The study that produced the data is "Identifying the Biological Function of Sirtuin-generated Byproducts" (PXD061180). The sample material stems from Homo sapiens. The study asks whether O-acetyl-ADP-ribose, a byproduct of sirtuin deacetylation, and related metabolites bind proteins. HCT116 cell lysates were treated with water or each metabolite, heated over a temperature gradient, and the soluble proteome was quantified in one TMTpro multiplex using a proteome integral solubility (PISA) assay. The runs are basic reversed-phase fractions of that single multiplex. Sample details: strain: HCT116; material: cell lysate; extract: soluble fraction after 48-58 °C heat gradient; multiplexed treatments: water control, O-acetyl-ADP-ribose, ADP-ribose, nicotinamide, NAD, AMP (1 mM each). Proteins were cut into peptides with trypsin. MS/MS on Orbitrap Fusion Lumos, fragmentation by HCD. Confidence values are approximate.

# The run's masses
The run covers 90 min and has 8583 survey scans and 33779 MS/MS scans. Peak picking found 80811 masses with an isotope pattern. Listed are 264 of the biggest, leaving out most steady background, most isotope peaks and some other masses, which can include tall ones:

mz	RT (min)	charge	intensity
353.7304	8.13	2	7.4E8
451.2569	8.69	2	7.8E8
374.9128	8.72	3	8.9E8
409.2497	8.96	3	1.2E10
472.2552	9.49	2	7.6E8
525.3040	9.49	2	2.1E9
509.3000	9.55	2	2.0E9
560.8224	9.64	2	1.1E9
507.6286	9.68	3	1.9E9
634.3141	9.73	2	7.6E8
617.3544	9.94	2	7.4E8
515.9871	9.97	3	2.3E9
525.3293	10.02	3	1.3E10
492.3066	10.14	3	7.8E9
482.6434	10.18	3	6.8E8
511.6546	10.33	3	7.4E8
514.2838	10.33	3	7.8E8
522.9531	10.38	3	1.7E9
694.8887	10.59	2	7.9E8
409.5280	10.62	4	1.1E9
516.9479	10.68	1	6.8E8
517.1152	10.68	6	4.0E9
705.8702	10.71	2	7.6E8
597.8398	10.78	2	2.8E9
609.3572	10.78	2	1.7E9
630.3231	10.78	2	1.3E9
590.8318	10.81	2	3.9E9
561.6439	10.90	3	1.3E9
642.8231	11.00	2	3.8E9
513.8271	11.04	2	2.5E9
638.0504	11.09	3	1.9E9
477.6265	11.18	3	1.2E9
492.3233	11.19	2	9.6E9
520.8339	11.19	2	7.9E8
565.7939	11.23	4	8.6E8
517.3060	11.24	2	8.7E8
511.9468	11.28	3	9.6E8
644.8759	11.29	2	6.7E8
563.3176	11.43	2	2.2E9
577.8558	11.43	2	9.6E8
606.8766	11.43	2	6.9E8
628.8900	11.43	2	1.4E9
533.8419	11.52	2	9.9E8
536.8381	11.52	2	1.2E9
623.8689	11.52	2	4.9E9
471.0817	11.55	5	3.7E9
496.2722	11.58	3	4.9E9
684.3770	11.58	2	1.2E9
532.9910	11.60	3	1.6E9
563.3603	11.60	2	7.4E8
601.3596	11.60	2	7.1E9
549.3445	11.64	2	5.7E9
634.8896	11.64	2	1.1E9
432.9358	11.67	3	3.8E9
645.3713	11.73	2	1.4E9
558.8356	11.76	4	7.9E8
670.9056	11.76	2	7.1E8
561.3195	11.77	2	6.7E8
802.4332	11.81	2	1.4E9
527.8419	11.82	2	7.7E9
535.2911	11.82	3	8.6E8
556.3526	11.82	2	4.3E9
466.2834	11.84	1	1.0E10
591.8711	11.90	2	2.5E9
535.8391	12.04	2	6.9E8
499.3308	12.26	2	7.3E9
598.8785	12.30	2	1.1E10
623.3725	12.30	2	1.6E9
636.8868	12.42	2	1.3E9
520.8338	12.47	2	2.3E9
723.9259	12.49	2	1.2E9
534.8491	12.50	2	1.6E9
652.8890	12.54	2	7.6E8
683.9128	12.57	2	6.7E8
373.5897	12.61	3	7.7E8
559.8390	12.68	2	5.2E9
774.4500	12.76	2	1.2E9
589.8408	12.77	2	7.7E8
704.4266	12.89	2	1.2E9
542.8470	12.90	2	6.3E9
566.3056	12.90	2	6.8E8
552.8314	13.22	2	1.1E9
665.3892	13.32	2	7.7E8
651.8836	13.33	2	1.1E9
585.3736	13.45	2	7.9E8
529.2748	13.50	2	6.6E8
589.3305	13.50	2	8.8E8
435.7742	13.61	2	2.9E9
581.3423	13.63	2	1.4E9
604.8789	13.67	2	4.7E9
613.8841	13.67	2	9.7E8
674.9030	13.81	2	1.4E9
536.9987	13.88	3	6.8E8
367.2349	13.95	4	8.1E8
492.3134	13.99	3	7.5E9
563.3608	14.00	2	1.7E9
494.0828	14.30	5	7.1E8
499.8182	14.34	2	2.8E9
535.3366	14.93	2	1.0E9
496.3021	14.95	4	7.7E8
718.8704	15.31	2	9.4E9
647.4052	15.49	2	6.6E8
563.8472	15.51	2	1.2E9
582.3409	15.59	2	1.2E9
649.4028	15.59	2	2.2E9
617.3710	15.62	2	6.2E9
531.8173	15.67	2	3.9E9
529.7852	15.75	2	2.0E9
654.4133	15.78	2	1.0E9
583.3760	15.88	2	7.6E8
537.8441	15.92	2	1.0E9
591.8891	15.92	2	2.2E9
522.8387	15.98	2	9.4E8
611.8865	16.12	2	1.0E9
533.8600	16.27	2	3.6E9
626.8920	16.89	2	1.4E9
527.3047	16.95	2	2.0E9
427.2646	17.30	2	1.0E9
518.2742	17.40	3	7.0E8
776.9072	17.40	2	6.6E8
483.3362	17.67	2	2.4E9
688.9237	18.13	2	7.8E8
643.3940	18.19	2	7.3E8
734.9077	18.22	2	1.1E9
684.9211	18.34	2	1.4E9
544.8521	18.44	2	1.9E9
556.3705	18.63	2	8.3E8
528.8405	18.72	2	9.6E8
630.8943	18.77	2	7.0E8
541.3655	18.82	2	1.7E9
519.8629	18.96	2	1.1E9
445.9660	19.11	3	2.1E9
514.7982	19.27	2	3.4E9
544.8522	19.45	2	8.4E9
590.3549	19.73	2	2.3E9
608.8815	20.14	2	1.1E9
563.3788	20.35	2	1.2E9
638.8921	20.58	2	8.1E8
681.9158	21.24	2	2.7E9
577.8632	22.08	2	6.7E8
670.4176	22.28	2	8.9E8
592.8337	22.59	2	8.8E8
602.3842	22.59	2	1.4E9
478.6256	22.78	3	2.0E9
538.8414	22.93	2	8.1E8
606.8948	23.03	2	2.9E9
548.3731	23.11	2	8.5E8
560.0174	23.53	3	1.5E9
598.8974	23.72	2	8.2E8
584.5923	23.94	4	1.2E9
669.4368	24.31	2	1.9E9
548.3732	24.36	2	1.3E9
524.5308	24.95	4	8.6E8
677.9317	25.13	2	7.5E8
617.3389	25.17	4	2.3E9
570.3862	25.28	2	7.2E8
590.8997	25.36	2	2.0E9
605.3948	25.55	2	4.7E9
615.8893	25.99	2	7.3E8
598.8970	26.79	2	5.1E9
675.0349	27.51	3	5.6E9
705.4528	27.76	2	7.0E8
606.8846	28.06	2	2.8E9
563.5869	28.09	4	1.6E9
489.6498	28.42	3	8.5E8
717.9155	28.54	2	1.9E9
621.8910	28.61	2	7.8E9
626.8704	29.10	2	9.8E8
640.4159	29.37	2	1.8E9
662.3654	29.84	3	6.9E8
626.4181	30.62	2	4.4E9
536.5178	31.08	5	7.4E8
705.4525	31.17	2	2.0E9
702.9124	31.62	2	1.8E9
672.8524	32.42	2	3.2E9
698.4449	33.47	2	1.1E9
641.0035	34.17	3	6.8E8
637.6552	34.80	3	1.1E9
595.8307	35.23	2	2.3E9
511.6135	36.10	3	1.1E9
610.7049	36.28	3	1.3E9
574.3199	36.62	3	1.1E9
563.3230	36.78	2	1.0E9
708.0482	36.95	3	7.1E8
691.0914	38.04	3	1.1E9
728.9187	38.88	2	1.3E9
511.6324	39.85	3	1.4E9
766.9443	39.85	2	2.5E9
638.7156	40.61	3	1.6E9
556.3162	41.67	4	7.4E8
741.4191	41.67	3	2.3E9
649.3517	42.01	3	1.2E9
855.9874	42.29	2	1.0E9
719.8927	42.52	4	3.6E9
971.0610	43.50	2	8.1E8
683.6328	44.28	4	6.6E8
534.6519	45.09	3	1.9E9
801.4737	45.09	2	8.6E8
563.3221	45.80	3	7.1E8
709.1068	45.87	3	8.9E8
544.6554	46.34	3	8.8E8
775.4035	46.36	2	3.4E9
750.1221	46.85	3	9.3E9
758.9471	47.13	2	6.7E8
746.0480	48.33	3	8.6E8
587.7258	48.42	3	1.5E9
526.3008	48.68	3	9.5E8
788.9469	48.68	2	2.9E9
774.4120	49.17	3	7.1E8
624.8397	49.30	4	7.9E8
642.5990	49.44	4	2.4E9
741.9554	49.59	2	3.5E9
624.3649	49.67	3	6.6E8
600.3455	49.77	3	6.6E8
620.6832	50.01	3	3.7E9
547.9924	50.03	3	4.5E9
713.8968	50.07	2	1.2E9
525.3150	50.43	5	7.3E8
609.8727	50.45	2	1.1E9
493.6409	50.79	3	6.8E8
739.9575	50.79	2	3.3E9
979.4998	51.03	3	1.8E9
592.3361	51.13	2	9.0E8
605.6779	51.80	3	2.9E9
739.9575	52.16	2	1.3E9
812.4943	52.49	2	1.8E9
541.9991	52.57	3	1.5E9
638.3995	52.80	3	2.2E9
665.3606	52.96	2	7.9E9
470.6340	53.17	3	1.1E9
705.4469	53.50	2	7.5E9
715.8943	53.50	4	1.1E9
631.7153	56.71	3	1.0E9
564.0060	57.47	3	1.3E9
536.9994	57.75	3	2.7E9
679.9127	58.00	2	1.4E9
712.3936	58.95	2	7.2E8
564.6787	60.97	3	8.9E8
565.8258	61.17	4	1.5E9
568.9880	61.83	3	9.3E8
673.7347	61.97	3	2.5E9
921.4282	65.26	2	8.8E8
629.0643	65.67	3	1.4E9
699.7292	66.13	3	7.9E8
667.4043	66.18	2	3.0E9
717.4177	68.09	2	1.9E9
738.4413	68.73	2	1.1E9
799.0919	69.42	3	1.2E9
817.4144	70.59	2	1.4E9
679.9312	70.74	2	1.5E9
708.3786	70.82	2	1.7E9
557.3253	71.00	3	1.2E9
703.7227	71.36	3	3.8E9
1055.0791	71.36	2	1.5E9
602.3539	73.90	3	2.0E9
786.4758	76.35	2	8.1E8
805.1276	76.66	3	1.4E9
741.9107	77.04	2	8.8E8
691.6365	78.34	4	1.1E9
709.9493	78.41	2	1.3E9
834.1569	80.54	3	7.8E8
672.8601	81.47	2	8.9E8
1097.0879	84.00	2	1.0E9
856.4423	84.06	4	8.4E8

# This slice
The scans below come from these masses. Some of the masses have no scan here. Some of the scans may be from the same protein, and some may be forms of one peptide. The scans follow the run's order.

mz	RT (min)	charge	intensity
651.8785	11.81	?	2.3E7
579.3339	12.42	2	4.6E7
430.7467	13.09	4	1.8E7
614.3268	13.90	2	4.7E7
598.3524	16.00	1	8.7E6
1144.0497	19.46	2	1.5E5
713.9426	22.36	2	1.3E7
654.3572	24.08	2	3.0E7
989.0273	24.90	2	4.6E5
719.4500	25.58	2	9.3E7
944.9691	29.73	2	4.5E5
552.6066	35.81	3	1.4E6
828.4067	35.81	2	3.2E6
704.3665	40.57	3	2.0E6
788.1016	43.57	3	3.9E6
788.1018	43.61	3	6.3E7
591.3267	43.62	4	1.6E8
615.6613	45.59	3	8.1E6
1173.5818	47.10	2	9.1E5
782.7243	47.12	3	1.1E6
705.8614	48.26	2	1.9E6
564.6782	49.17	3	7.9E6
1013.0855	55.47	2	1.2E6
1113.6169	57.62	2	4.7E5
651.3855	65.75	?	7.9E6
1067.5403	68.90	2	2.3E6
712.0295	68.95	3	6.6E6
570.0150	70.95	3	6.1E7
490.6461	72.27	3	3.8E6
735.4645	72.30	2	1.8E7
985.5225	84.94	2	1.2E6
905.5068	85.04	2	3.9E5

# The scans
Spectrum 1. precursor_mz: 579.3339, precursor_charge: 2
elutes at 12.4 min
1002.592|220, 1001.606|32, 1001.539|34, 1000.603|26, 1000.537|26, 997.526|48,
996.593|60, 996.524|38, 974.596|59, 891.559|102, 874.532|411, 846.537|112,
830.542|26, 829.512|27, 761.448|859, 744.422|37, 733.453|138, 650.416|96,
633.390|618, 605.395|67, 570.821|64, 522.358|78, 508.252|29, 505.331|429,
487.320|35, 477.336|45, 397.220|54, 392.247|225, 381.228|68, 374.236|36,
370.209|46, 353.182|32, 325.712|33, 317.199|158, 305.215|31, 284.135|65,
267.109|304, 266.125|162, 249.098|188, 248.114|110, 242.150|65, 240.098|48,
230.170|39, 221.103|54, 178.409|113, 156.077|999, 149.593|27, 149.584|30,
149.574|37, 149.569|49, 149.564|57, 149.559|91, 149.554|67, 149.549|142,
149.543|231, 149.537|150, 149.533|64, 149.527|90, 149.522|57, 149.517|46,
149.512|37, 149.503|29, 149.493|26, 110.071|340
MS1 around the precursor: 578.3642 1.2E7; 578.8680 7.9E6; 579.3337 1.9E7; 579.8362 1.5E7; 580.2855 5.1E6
Matches:
1. (+304.21)-SLQQLQH, 99%
Protein: Protein ZNRD2 (ZNRD2, O60232)
Matched peaks: 110.071 imm H, 156.077 y1, 242.150 internal LQ, 266.125 y2-H2O, 267.109 y2-NH3, 284.135 y2, 305.215 tag ion, 370.209 internal LQQ, 392.247 b1, 397.220 y3, 477.336 a2, 487.320 b2-H2O, 505.331 b2, 508.252 y4-NH3, 570.821 parent-NH3^2, 605.395 a3, 633.390 b3, 733.453 a4, 744.422 b4-NH3, 761.448 b4, 846.537 a5, 874.532 b5, 974.596 a6, 1002.592 b6

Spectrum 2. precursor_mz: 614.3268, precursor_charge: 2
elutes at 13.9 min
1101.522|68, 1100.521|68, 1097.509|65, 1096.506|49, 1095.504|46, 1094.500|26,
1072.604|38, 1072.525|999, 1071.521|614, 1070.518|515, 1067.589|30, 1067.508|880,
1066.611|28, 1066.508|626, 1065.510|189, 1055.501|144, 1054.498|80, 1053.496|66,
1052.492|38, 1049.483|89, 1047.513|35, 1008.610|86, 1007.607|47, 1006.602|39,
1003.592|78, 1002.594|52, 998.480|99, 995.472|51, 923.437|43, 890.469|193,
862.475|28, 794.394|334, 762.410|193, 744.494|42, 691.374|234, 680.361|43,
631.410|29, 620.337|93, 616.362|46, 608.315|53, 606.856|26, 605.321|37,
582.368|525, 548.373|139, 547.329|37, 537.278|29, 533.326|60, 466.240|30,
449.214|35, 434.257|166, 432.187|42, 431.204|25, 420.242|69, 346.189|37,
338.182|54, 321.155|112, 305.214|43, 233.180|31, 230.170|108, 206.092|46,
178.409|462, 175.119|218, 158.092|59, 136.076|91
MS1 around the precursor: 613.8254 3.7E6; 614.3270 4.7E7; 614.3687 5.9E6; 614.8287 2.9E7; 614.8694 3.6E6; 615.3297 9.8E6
Matches:
1. (+304.21)-EWAAQYR, 99%
Protein: Melanoma-associated antigen D2 (MAGED2, Q9UNF1)
Matched peaks: 136.076 imm Y, 158.092 y1-NH3, 175.119 y1, 305.214 tag ion, 321.155 y2-NH3, 338.182 y2, 434.257 b1, 449.214 y3-NH3, 466.240 y3, 537.278 y4, 605.321 parent-H2O^2, 608.315 y5, 620.337 b2, 691.374 b3, 762.410 b4, 794.394 y6, 862.475 a5, 890.469 b5

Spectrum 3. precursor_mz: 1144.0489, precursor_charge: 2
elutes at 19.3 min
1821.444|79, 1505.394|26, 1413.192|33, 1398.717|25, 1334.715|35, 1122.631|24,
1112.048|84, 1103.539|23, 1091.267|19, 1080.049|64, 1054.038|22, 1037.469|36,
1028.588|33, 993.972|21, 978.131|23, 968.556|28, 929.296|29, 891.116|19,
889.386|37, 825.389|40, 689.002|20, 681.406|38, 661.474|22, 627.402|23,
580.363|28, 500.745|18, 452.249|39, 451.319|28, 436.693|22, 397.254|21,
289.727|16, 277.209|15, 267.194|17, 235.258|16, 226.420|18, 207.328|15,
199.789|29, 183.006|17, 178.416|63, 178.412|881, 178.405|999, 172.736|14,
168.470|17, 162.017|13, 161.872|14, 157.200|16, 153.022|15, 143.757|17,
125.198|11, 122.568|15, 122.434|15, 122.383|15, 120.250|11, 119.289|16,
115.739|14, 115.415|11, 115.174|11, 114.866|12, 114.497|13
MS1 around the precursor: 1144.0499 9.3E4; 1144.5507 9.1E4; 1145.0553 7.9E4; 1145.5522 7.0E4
Matches:
1. (+304.21)-M(+15.99)YC(+57.02)NPDAM(+15.99)SSLTEK(+304.21), 90%
Protein: Outer kinetochore KNL1 complex subunit KNL1 (KNL1, Q8NG31)
Matched peaks: 451.319 y1, 452.249 b1, 580.363 y2, 681.406 y3, 825.389 b4-CH4SO, 889.386 b4, 968.556 y6, 1037.469 b6-CH4SO, 1112.048 parent-CH4SO^2, 1122.631 y8-CH4SO, 1334.715 y10-CH4SO, 1398.717 y10

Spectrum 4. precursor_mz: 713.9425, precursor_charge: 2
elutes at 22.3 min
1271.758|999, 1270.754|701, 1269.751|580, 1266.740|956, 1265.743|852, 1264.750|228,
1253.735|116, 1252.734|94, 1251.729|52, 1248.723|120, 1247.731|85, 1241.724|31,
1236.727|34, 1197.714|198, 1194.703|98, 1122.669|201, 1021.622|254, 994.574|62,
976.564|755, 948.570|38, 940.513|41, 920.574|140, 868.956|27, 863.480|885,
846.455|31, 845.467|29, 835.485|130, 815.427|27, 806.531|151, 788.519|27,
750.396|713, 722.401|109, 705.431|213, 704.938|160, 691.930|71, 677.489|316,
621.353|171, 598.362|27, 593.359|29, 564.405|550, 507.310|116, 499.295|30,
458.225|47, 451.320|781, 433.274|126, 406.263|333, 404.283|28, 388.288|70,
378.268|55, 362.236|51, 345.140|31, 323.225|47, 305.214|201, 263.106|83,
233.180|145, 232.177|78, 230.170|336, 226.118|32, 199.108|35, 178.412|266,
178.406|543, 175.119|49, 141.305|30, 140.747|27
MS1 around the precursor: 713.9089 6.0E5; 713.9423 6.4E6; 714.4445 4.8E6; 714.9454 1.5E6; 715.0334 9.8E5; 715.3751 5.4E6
Matches:
1. (+304.21)-TTNEIIK(+304.21), 99%
Protein: Outer kinetochore KNL1 complex subunit KNL1 (KNL1, Q8NG31)
Matched peaks: 305.214 tag ion, 345.140 internal TNE, 378.268 a1, 406.263 b1, 451.320 y1, 458.225 internal TNEI, 507.310 b2, 564.405 y2, 593.359 a3, 621.353 b3, 677.489 y3, 704.938 parent-H2O^2, 705.431 parent-NH3^2, 722.401 a4, 750.396 b4, 788.519 y4-H2O, 806.531 y4, 835.485 a5, 845.467 b5-H2O, 846.455 b5-NH3, 863.480 b5, 920.574 y5, 948.570 a6, 976.564 b6, 1021.622 y6

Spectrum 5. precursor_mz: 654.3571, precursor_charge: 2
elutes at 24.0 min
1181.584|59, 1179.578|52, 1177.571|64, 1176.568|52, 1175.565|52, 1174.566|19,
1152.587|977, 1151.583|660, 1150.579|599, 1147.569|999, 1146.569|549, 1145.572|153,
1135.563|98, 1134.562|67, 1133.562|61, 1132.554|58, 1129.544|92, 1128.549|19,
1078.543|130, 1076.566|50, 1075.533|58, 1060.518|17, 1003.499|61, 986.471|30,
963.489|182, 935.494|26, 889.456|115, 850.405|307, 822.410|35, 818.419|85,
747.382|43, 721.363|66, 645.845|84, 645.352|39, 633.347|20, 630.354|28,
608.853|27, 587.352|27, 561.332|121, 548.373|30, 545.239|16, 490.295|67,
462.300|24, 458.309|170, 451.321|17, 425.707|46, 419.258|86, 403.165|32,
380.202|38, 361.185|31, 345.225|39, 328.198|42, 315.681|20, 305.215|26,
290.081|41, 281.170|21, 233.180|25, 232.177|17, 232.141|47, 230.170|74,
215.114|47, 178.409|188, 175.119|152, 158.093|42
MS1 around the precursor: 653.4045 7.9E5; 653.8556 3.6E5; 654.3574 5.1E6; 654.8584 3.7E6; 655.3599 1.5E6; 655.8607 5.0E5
Matches:
1. (+304.21)-NAAC(+57.02)ELLGR, 99%
Protein: Adenine phosphoribosyltransferase (APRT, P07741)
Matched peaks: 158.093 y1-NH3, 175.119 y1, 215.114 y2-NH3, 232.141 y2, 305.215 tag ion, 328.198 y3-NH3, 345.225 y3, 403.165 internal C(+57.02)EL, 419.258 b1, 458.309 y4, 462.300 a2, 490.295 b2, 561.332 b3, 587.352 y5, 645.352 parent-H2O^2, 645.845 parent-NH3^2, 721.363 b4, 747.382 y6, 818.419 y7, 822.410 a5, 850.405 b5, 889.456 y8, 935.494 a6, 963.489 b6, 1076.566 b7

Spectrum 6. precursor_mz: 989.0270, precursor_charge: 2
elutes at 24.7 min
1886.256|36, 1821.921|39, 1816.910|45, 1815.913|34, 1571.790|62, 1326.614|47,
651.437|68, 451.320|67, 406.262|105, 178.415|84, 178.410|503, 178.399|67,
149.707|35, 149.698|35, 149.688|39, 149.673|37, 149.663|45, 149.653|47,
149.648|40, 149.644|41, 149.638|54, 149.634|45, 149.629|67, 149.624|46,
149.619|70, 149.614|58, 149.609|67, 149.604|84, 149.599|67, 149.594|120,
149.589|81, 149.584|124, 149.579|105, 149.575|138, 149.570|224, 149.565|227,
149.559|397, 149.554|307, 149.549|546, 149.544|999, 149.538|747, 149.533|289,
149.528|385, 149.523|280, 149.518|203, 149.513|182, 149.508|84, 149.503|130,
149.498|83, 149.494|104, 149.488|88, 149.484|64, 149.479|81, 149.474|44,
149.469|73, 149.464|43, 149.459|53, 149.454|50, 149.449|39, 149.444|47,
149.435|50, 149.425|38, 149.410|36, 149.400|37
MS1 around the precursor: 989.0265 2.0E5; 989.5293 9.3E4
Matches:
1. (+304.21)-TPSSC(+57.02)SSSLDSIK(+304.21), 90%
Protein: Outer kinetochore KNL1 complex subunit KNL1 (KNL1, Q8NG31)
Matched peaks: 406.262 b1, 451.320 y1, 651.437 y3, 1326.614 b10, 1571.790 y12

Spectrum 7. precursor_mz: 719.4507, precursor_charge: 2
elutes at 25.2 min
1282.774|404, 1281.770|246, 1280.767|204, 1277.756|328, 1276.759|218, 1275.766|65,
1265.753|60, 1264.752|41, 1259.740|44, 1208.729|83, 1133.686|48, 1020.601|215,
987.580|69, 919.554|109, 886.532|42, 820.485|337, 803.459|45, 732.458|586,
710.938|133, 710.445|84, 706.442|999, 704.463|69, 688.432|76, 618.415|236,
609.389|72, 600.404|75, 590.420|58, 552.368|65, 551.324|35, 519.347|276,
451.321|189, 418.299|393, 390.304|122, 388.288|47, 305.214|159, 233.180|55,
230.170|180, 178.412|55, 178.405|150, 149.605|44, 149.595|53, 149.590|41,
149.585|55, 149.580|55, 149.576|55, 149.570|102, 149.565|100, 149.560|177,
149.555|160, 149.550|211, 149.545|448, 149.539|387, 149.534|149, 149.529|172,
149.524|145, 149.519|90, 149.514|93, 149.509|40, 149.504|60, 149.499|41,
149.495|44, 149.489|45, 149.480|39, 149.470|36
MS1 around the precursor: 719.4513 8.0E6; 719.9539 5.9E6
Matches:
1. (+304.21)-LTVNPGTK(+304.21), 99%
Protein: Poly [ADP-ribose] polymerase 1 (PARP1, P09874)
Matched peaks: 305.214 tag ion, 390.304 a1, 418.299 b1, 451.321 y1, 519.347 b2, 552.368 y2, 590.420 a3, 600.404 b3-H2O, 609.389 y3, 618.415 b3, 688.432 y4-H2O, 704.463 a4, 706.442 y4, 710.445 parent-H2O^2, 710.938 parent-NH3^2, 732.458 b4, 803.459 y5-NH3, 820.485 y5, 886.532 b6, 919.554 y6, 987.580 b7, 1020.601 y7

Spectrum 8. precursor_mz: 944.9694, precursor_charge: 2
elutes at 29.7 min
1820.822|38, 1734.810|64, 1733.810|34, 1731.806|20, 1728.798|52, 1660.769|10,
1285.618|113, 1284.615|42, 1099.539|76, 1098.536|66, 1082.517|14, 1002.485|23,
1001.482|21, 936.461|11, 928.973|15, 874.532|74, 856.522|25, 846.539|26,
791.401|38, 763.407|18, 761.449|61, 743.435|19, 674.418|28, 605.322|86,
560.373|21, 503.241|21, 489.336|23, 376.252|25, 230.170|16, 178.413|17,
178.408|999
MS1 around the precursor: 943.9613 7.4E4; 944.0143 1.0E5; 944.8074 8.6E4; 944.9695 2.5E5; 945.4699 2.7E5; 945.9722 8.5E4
Matches:
1. (+304.21)-GQDWPPGSGSLPC(+57.02)AR, 90%
Protein: Transmembrane protein 132A (TMEM132A, Q24JP5)
Matched peaks: 503.241 y4, 605.322 b3, 763.407 a4, 791.401 b4, 936.461 parent-NH3^2, 1001.482 y10, 1002.485 y10+i, 1098.536 y11, 1099.539 y11+i, 1284.615 y12

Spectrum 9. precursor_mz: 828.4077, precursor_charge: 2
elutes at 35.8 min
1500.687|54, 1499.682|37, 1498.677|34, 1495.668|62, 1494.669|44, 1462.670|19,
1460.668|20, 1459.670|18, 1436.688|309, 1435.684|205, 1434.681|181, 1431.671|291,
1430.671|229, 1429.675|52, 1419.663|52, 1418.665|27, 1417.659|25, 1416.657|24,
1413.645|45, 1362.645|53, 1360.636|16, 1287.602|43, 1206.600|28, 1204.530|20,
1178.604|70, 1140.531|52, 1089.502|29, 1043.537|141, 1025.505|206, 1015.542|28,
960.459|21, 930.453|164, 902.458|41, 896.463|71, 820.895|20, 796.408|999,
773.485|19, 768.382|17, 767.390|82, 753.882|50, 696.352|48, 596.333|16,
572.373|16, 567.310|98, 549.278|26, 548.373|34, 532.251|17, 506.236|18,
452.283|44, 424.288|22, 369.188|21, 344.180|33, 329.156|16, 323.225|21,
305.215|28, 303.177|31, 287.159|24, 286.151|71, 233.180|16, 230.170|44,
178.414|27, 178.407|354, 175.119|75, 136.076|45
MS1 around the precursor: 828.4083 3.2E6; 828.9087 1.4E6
Matches:
1. (+304.21)-FDEAYIYM(+15.99)QR, 99%
Protein: Tetratricopeptide repeat protein 19, mitochondrial (TTC19, Q6DKK2)
Matched peaks: 136.076 imm Y, 175.119 y1, 286.151 y2-NH3, 303.177 y2, 305.215 tag ion, 424.288 a1, 452.283 b1, 549.278 y4-CH4SO, 567.310 b2, 696.352 b3, 767.390 b4, 796.408 parent-CH4SO^2, 896.463 y7-CH4SO, 902.458 a5, 930.453 b5, 960.459 y7, 1015.542 a6, 1025.505 y8-CH4SO, 1043.537 b6, 1089.502 y8, 1140.531 y9-CH4SO, 1178.604 a7, 1204.530 y9, 1206.600 b7

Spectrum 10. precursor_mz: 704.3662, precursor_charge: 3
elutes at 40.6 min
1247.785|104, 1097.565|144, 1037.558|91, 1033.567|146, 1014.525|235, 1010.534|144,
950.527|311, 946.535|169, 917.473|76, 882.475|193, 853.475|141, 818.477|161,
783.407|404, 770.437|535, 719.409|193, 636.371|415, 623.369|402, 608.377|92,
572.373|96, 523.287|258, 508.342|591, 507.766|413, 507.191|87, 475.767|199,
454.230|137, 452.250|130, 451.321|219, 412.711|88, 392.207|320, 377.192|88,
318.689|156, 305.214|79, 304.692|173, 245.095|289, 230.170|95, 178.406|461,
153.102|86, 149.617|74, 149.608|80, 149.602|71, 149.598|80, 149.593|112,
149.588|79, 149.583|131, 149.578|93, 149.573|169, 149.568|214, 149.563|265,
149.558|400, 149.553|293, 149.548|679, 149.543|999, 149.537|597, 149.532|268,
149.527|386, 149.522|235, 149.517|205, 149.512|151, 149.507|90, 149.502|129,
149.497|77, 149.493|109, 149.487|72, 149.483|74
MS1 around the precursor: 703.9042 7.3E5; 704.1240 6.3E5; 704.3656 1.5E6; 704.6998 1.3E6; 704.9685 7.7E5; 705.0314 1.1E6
Matches:
1. (+304.21)-M(+31.99)AIMVQSPM(+15.99)FDGK(+304.21), 55%
2. (+304.21)-MAIM(+31.99)VQSPM(+15.99)FDGK(+304.21), 35%
Protein: Poly [ADP-ribose] polymerase 1 (PARP1, P09874)
Matched peaks (top candidate): 305.214 tag ion, 451.321 y1, 475.767 y6-CH4SO^2, 507.191 internal PM(+15.99)FD, 507.766 y6^2, 508.342 y2, 623.369 y3, 770.437 y4, 783.407 b4, 853.475 y5-CH4SO, 882.475 b5, 917.473 y5, 950.527 y6-CH4SO, 1010.534 b6, 1014.525 y6, 1037.558 y7-CH4SO, 1097.565 b7

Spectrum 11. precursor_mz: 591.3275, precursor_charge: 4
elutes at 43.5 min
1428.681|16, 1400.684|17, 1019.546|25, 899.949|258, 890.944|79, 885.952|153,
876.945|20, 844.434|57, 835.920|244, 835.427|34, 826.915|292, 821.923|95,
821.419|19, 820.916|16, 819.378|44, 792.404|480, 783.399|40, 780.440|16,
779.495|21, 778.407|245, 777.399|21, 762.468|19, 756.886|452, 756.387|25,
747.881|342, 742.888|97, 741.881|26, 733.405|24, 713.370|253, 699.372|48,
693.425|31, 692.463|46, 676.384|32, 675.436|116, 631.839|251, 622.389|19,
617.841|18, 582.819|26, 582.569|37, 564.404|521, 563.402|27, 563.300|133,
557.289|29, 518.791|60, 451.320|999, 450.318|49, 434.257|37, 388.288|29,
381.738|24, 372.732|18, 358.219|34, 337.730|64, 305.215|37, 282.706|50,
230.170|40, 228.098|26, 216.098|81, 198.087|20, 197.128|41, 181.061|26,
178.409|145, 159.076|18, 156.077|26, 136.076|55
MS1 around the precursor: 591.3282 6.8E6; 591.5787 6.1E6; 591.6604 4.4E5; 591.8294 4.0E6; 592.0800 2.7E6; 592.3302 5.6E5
Matches:
1. (+304.21)-EELGFRPEYSASQLK(+304.21), 99%
Protein: Poly [ADP-ribose] polymerase 1 (PARP1, P09874)
Matched peaks: 136.076 imm Y, 159.076 internal SA, 198.087 internal SQ-H2O, 216.098 internal SQ, 282.706 y2^2, 305.215 tag ion, 381.738 y4-NH3^2, 434.257 b1, 451.320 y1, 518.791 b6^2, 563.300 b2, 564.404 y2, 631.839 b8^2, 675.436 y3-NH3, 676.384 b3, 692.463 y3, 713.370 b9^2, 733.405 b4, 747.881 b10-H2O^2, 756.886 b10^2, 762.468 y4-NH3, 779.495 y4, 783.399 b11-H2O^2, 792.404 b11^2, 826.915 b12-H2O^2, 835.920 b12^2, 890.944 b13-H2O^2, 899.949 b13^2, 1019.546 b6-NH3

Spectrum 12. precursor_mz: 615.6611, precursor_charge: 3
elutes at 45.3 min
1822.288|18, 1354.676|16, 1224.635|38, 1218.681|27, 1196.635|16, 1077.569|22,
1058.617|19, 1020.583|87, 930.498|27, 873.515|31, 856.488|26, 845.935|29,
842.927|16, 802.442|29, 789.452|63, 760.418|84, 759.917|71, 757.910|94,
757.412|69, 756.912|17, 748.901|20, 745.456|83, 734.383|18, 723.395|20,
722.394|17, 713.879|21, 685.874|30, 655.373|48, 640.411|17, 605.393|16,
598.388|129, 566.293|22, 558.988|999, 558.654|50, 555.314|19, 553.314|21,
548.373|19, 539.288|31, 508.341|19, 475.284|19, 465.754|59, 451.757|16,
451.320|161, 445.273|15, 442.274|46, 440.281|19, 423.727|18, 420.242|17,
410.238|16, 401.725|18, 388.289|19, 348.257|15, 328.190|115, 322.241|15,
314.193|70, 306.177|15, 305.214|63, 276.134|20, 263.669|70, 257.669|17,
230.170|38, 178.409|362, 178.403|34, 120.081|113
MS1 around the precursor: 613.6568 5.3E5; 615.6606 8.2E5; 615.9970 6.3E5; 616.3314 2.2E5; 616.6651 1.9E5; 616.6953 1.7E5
Matches: no confident match

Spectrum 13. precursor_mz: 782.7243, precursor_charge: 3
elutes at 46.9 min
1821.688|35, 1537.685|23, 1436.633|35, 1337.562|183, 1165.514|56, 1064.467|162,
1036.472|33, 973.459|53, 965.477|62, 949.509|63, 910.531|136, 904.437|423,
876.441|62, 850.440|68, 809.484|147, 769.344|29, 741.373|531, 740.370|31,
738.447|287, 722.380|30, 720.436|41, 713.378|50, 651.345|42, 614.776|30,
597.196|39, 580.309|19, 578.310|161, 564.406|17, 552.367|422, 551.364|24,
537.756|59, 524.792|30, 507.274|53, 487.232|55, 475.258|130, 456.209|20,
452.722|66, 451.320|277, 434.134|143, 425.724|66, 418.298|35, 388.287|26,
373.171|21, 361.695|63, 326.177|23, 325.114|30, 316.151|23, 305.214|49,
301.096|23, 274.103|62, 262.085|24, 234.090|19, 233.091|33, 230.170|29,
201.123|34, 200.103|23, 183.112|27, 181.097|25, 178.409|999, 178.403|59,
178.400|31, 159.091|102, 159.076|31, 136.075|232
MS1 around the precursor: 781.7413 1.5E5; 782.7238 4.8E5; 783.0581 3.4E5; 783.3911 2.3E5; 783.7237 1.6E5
Matches:
1. (+304.21)-SDAYYC(+57.02)TGDVTAWTK(+304.21), 99%
Protein: Poly [ADP-ribose] polymerase 1 (PARP1, P09874)
Matched peaks: 136.075 imm Y, 159.076 internal TG, 159.091 imm W, 183.112 internal VT-H2O, 201.123 internal VT, 234.090 internal C(+57.02)T-CO, 262.085 internal C(+57.02)T, 274.103 internal TGD, 305.214 tag ion, 316.151 internal DVT, 373.171 internal TGDV, 434.134 internal C(+57.02)TGD, 451.320 y1, 507.274 b2, 552.367 y2, 578.310 b3, 713.378 a4, 720.436 y3-H2O, 738.447 y3, 741.373 b4, 809.484 y4, 876.441 a5, 904.437 b5, 910.531 y5, 1036.472 a6, 1064.467 b6, 1165.514 b7, 1337.562 b9, 1436.633 b10, 1537.685 b11

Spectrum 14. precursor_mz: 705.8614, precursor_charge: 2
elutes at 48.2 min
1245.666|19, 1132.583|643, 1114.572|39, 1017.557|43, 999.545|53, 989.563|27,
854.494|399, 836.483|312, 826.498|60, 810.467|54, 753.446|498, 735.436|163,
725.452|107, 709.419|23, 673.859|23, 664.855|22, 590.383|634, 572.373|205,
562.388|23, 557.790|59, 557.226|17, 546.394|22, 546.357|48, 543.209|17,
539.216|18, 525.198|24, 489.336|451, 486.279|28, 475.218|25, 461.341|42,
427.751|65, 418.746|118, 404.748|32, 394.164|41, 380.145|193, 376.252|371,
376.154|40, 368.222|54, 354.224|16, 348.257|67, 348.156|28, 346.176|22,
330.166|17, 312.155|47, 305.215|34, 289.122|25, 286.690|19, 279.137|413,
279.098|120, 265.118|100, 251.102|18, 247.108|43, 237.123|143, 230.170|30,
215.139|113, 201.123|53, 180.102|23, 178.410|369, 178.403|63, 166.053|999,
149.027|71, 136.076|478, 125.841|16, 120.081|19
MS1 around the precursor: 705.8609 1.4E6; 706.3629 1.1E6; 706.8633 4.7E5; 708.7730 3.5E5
Matches:
1. (+304.21)-AITYTYDLM(+15.99), 99%
Protein: Tetratricopeptide repeat protein 19, mitochondrial (TTC19, Q6DKK2)
Matched peaks: 136.076 imm Y, 166.053 y1, 215.139 y2-CH4SO, 237.123 internal TY-CO, 247.108 internal TY-H2O, 251.102 internal YD-CO, 265.118 internal TY, 279.098 internal YD, 279.137 y2, 305.215 tag ion, 330.166 y3-CH4SO, 348.257 a1, 376.154 y3-H2O, 376.252 b1, 380.145 internal TYD, 394.164 y3, 461.341 a2, 489.336 b2, 539.216 y4-H2O, 543.209 internal YTYD, 557.226 y4, 562.388 a3, 572.373 b3-H2O, 590.383 b3, 673.859 parent-CH4SO^2, 725.452 a4, 735.436 b4-H2O, 753.446 b4, 826.498 a5, 836.483 b5-H2O, 854.494 b5, 989.563 a6, 999.545 b6-H2O, 1017.557 b6, 1114.572 b7-H2O, 1132.583 b7, 1245.666 b8

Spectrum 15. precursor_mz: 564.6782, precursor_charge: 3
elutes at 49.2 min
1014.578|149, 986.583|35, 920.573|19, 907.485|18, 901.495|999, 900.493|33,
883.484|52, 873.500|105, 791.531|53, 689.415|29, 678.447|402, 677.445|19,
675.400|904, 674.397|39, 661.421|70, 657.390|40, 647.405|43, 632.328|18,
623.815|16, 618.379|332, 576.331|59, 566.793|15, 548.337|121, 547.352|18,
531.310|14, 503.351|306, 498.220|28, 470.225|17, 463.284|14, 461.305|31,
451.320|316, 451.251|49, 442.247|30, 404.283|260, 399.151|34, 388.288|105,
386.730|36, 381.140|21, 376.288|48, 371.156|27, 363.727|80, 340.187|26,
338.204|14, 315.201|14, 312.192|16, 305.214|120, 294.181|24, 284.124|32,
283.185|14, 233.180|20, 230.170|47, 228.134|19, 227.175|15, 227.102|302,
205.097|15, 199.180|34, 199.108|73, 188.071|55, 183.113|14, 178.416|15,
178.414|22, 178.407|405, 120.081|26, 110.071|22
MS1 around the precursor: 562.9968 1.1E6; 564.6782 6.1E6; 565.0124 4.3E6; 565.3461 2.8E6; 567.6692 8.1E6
Matches:
1. (+304.21)-VVN(+0.98)GPEILNK(+304.21), 99%
Protein: Vesicle-fusing ATPase (NSF, P46459)
Matched peaks: 199.108 internal PE-CO, 199.180 internal IL-CO, 227.102 internal PE, 227.175 internal IL, 228.134 internal LN, 283.185 y2^2, 284.124 internal GPE, 305.214 tag ion, 340.187 internal PEI, 376.288 a1, 399.151 internal N(+0.98)GPE, 404.283 b1, 451.320 y1, 503.351 b2, 547.352 y2-H2O, 548.337 y2-NH3, 618.379 b3, 647.405 a4, 657.390 b4-H2O, 661.421 y3-NH3, 675.400 b4, 678.447 y3, 791.531 y4, 873.500 a6, 883.484 b6-H2O, 901.495 b6, 920.573 y5, 986.583 a7, 1014.578 b7

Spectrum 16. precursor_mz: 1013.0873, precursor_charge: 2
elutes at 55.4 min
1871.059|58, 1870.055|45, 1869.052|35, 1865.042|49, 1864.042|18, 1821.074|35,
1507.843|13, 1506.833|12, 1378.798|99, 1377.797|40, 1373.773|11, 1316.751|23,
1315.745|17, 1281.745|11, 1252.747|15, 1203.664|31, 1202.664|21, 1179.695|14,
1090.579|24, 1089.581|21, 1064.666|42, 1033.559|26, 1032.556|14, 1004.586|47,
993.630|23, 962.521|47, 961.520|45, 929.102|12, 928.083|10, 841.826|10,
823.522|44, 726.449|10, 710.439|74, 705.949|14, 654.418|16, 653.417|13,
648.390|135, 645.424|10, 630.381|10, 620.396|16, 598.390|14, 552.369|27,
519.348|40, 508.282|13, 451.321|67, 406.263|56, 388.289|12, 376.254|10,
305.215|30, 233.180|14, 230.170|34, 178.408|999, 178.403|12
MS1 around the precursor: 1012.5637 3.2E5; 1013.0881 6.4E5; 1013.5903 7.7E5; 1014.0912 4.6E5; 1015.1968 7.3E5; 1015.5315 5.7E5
Matches:
1. (+304.21)-TLEPTDAGILGTTK(+304.21), 99%
Protein: Melanoma-associated antigen D2 (MAGED2, Q9UNF1)
Matched peaks: 305.215 tag ion, 406.263 b1, 451.321 y1, 519.348 b2, 552.369 y2, 620.396 a3, 630.381 b3-H2O, 648.390 b3, 653.417 y3, 710.439 y4, 823.522 y5, 961.520 b6, 962.521 b6+i, 993.630 y7, 1004.586 parent-NH3^2, 1032.556 b7, 1064.666 y8, 1089.581 b8, 1090.579 b8+i, 1179.695 y9, 1202.664 b9, 1203.664 b9+i, 1315.745 b10, 1316.751 b10+i, 1377.797 y11, 1506.833 y12, 1507.843 y12+i

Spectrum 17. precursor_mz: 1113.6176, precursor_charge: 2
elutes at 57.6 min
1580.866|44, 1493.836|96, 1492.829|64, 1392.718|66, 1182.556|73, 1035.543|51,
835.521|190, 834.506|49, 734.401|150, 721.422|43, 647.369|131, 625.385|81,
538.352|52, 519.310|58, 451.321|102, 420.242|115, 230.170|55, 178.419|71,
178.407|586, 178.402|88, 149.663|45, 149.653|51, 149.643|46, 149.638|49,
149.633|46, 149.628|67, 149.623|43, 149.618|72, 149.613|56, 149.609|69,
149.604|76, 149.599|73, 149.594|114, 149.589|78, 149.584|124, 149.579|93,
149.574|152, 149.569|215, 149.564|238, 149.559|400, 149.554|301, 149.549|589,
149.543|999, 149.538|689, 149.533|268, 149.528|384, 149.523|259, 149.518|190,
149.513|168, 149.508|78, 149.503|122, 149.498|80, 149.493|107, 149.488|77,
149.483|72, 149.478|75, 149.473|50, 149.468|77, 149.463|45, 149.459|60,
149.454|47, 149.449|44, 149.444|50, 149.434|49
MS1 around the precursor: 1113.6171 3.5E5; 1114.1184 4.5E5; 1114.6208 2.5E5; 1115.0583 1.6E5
Matches:
1. (+304.21)-DVQSPGFLNEPLSSK(+304.21), 90%
Protein: Outer kinetochore KNL1 complex subunit KNL1 (KNL1, Q8NG31)
Matched peaks: 420.242 b1, 451.321 y1, 519.310 b2, 538.352 y2, 625.385 y3, 647.369 b3, 734.401 b4, 835.521 y5, 1035.543 b7, 1492.829 y11, 1493.836 y11+i

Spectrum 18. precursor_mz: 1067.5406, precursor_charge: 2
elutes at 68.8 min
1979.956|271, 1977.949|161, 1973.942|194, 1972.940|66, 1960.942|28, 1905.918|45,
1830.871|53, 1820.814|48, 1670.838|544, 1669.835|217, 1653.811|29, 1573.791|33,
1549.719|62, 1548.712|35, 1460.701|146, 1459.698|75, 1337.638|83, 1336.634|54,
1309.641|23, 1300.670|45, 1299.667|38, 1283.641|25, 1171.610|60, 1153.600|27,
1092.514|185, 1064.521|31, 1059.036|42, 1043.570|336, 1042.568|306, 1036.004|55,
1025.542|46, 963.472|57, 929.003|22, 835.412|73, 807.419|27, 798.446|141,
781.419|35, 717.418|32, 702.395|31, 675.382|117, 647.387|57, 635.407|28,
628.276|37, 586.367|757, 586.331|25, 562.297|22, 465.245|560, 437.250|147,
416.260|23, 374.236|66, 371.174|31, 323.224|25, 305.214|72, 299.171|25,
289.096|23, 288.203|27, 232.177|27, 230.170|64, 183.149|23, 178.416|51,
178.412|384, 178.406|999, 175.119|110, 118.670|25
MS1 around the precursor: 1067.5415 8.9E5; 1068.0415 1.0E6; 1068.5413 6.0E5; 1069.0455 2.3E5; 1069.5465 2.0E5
Matches:
1. (+304.21)-C(+57.02)PLC(+57.02)QEPFPDGLQLR, 99%
Protein: E3 ubiquitin-protein ligase TRIM47 (TRIM47, Q96LD4)
Matched peaks: 175.119 y1, 288.203 y2, 289.096 internal C(+57.02)Q, 299.171 internal GLQ, 305.214 tag ion, 371.174 internal PLC(+57.02), 416.260 y3, 437.250 a1, 465.245 b1, 562.297 b2, 586.367 y5, 628.276 internal PLC(+57.02)QE, 647.387 a3, 675.382 b3, 781.419 y7-NH3, 798.446 y7, 807.419 a4, 835.412 b4, 963.472 b5, 1025.542 y9-NH3, 1042.568 y9, 1043.570 y9+i, 1059.036 parent-NH3^2, 1064.521 a6, 1092.514 b6, 1153.600 y10-H2O, 1171.610 y10, 1299.667 y11, 1300.670 y11+i, 1336.634 b8, 1337.638 b8+i, 1459.698 y12, 1548.712 b10, 1549.719 b10+i, 1669.835 y14

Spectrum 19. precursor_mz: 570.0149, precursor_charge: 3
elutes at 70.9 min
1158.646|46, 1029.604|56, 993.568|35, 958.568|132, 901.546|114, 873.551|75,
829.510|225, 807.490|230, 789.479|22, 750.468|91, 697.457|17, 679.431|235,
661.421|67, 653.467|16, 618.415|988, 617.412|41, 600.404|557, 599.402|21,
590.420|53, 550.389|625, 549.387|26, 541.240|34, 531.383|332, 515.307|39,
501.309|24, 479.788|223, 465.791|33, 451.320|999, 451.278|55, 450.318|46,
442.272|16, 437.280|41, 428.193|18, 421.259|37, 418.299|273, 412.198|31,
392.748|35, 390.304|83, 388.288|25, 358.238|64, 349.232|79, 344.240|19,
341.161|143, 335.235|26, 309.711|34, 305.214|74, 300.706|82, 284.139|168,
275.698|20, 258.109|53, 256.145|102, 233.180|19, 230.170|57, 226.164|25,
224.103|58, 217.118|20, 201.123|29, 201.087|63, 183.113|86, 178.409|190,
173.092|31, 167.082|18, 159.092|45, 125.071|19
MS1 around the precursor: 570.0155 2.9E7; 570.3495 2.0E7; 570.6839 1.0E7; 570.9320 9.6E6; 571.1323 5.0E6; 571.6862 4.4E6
Matches:
1. (+304.21)-ILSPWGAEVK(+304.21), 99%
Protein: Poly [ADP-ribose] polymerase 1 (PARP1, P09874)
Matched peaks: 159.092 imm W, 173.092 internal AE-CO, 183.113 internal LS-H2O, 201.087 internal AE, 201.123 internal LS, 226.164 y1^2, 256.145 internal PW-CO, 258.109 internal GAE, 275.698 y2^2, 284.139 internal PW, 305.214 tag ion, 341.161 internal PWG, 390.304 a1, 412.198 internal PWGA, 418.299 b1, 428.193 internal SPWG, 451.320 y1, 531.383 b2, 541.240 internal PWGAE, 550.389 y2, 590.420 a3, 600.404 b3-H2O, 618.415 b3, 661.421 y3-H2O, 679.431 y3, 697.457 b4-H2O, 750.468 y4, 789.479 y5-H2O, 807.490 y5, 873.551 a5, 901.546 b5, 958.568 b6, 993.568 y6, 1029.604 b7, 1158.646 b8

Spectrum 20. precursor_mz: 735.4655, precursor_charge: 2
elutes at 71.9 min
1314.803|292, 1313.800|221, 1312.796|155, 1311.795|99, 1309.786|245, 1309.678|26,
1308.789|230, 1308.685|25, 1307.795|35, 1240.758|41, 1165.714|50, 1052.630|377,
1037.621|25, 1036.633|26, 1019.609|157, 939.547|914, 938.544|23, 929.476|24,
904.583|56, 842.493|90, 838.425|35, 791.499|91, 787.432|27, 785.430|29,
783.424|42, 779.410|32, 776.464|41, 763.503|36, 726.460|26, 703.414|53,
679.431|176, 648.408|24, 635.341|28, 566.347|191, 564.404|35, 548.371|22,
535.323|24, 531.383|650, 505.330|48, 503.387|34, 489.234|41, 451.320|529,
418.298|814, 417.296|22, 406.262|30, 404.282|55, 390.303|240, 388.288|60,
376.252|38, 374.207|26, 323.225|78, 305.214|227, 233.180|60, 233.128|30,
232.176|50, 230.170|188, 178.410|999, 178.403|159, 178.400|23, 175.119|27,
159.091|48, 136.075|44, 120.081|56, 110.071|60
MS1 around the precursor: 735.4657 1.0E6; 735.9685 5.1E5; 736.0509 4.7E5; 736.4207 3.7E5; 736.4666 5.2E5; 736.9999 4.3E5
Matches:
1. (+304.21)-ILPYLDK(+304.21), 99%
Protein: Outer kinetochore KNL1 complex subunit KNL1 (KNL1, Q8NG31)
Matched peaks: 136.075 imm Y, 305.214 tag ion, 374.207 internal LPY, 390.303 a1, 418.298 b1, 451.320 y1, 489.234 internal PYLD, 503.387 a2, 531.383 b2, 566.347 y2, 679.431 y3, 726.460 parent-H2O^2, 763.503 a4, 791.499 b4, 842.493 y4, 904.583 b5, 939.547 y5, 1019.609 b6, 1052.630 y6

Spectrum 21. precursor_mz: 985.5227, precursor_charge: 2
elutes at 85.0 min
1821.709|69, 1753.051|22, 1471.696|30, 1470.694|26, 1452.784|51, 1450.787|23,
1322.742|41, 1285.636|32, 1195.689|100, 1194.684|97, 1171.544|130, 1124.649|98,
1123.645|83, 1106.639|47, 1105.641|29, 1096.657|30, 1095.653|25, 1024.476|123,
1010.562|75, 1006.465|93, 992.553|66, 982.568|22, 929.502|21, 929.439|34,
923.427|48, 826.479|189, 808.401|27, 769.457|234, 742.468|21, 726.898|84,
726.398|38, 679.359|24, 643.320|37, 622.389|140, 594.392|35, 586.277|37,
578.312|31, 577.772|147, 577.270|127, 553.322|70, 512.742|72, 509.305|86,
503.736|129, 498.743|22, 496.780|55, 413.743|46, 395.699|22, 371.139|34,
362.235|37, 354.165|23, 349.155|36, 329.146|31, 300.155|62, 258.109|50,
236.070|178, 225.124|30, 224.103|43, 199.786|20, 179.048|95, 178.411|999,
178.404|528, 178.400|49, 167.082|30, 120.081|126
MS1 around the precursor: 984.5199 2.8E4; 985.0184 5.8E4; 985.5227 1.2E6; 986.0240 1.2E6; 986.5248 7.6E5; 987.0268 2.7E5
Matches:
1. (+304.21)-GFLFGPSLAQELGLGC(+57.02), 99%
Protein: Adenine phosphoribosyltransferase (APRT, P07741)
Matched peaks: 120.081 imm F, 179.048 y1, 236.070 y2, 300.155 internal ELG, 329.146 internal AQE, 349.155 y3, 362.235 b1, 509.305 b2, 594.392 a3, 622.389 b3, 769.457 b4, 826.479 b5, 982.568 a7, 992.553 b7-H2O, 1010.562 b7, 1095.653 a8, 1096.657 a8+i, 1105.641 b8-H2O, 1123.645 b8, 1124.649 b8+i, 1194.684 b9, 1195.689 b9+i, 1322.742 b10

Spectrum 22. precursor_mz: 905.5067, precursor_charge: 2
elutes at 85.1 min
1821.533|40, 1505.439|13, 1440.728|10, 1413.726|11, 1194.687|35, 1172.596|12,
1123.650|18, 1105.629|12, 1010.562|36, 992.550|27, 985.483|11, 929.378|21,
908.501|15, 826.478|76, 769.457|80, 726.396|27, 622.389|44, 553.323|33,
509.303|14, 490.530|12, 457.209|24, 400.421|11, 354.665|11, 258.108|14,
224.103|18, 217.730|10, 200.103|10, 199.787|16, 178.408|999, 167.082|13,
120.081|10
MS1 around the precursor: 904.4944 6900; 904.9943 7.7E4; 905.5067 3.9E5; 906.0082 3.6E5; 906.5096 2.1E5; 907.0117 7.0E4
Against scan 21, this peptide measures about 160.03 Da lighter. Recurring here: scan 21's b2, b3, b4, b5, b7, b8 and b9.
Matches:
1. (+304.21)-GFLFGPSLAQELGLG, 99%
Protein: Adenine phosphoribosyltransferase (APRT, P07741)
Matched peaks: 120.081 imm F, 509.303 b2, 622.389 b3, 769.457 b4, 826.478 b5, 992.550 b7-H2O, 1010.562 b7, 1105.629 b8-H2O, 1123.650 b8, 1194.687 b9

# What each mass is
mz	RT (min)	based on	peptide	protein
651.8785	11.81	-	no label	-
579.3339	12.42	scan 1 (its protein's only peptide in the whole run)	(+304.21)-SLQQLQH	ZNRD2 (rests on one peptide)
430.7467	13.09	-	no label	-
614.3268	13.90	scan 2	(+304.21)-EWAAQYR	MAGED2
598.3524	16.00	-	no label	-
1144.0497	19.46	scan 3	(+304.21)-M(+15.99)YC(+57.02)NPDAM(+15.99)SSLTEK(+304.21)	KNL1
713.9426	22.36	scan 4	(+304.21)-TTNEIIK(+304.21)	KNL1
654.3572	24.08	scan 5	(+304.21)-NAAC(+57.02)ELLGR	APRT
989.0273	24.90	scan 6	(+304.21)-TPSSC(+57.02)SSSLDSIK(+304.21)	KNL1
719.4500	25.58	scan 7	(+304.21)-LTVNPGTK(+304.21)	PARP1
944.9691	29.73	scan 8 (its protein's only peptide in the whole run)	(+304.21)-GQDWPPGSGSLPC(+57.02)AR	TMEM132A (rests on one peptide)
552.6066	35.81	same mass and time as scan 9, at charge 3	(+304.21)-FDEAYIYM(+15.99)QR	TTC19
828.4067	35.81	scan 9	(+304.21)-FDEAYIYM(+15.99)QR	TTC19
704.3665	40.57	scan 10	(+304.21)-M(+31.99)AIMVQSPM(+15.99)FDGK(+304.21) (site uncertain)	PARP1
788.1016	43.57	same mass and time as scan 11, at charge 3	(+304.21)-EELGFRPEYSASQLK(+304.21)	PARP1
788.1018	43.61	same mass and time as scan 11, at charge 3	(+304.21)-EELGFRPEYSASQLK(+304.21)	PARP1
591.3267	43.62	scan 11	(+304.21)-EELGFRPEYSASQLK(+304.21)	PARP1
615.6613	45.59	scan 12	no label	-
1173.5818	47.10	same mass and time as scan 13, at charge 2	(+304.21)-SDAYYC(+57.02)TGDVTAWTK(+304.21)	PARP1
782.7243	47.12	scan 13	(+304.21)-SDAYYC(+57.02)TGDVTAWTK(+304.21)	PARP1
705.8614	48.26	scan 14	(+304.21)-AITYTYDLM(+15.99)	TTC19
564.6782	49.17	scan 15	(+304.21)-VVN(+0.98)GPEILNK(+304.21)	NSF
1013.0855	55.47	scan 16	(+304.21)-TLEPTDAGILGTTK(+304.21)	MAGED2
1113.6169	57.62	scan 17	(+304.21)-DVQSPGFLNEPLSSK(+304.21)	KNL1
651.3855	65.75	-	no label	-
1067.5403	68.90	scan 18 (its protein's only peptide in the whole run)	(+304.21)-C(+57.02)PLC(+57.02)QEPFPDGLQLR	TRIM47 (rests on one peptide)
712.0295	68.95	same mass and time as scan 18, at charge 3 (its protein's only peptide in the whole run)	(+304.21)-C(+57.02)PLC(+57.02)QEPFPDGLQLR	TRIM47 (rests on one peptide)
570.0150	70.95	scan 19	(+304.21)-ILSPWGAEVK(+304.21)	PARP1
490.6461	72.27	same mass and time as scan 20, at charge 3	(+304.21)-ILPYLDK(+304.21)	KNL1
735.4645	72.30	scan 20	(+304.21)-ILPYLDK(+304.21)	KNL1
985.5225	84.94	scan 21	(+304.21)-GFLFGPSLAQELGLGC(+57.02)	APRT
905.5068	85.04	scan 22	(+304.21)-GFLFGPSLAQELGLG	APRT

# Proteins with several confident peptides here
- Scans 2 and 16: 2 peptides of Melanoma-associated antigen D2 (MAGED2, Q9UNF1). These scans cover residues 351-364 and 470-476 of its 606 residues.
- Scans 3, 4, 6, 17 and 20: 5 peptides of Outer kinetochore KNL1 complex subunit KNL1 (KNL1, Q8NG31). These scans cover residues 488-501, 674-680, 1073-1087, 1266-1272 and 1843-1855 of its 2342 residues.
- Scans 5, 21 and 22: 3 peptides of Adenine phosphoribosyltransferase (APRT, P07741). These scans cover residues 68-83 and 137-145 of its 180 residues.
- Scans 7, 10, 11, 13 and 19: 5 peptides of Poly [ADP-ribose] polymerase 1 (PARP1, P09874). These scans cover residues 35-47, 168-182, 306-320, 477-486 and 655-662 of its 1014 residues.
- Scans 9 and 14: 2 peptides of Tetratricopeptide repeat protein 19, mitochondrial (TTC19, Q6DKK2). These scans cover residues 134-142 and 295-304 of its 380 residues.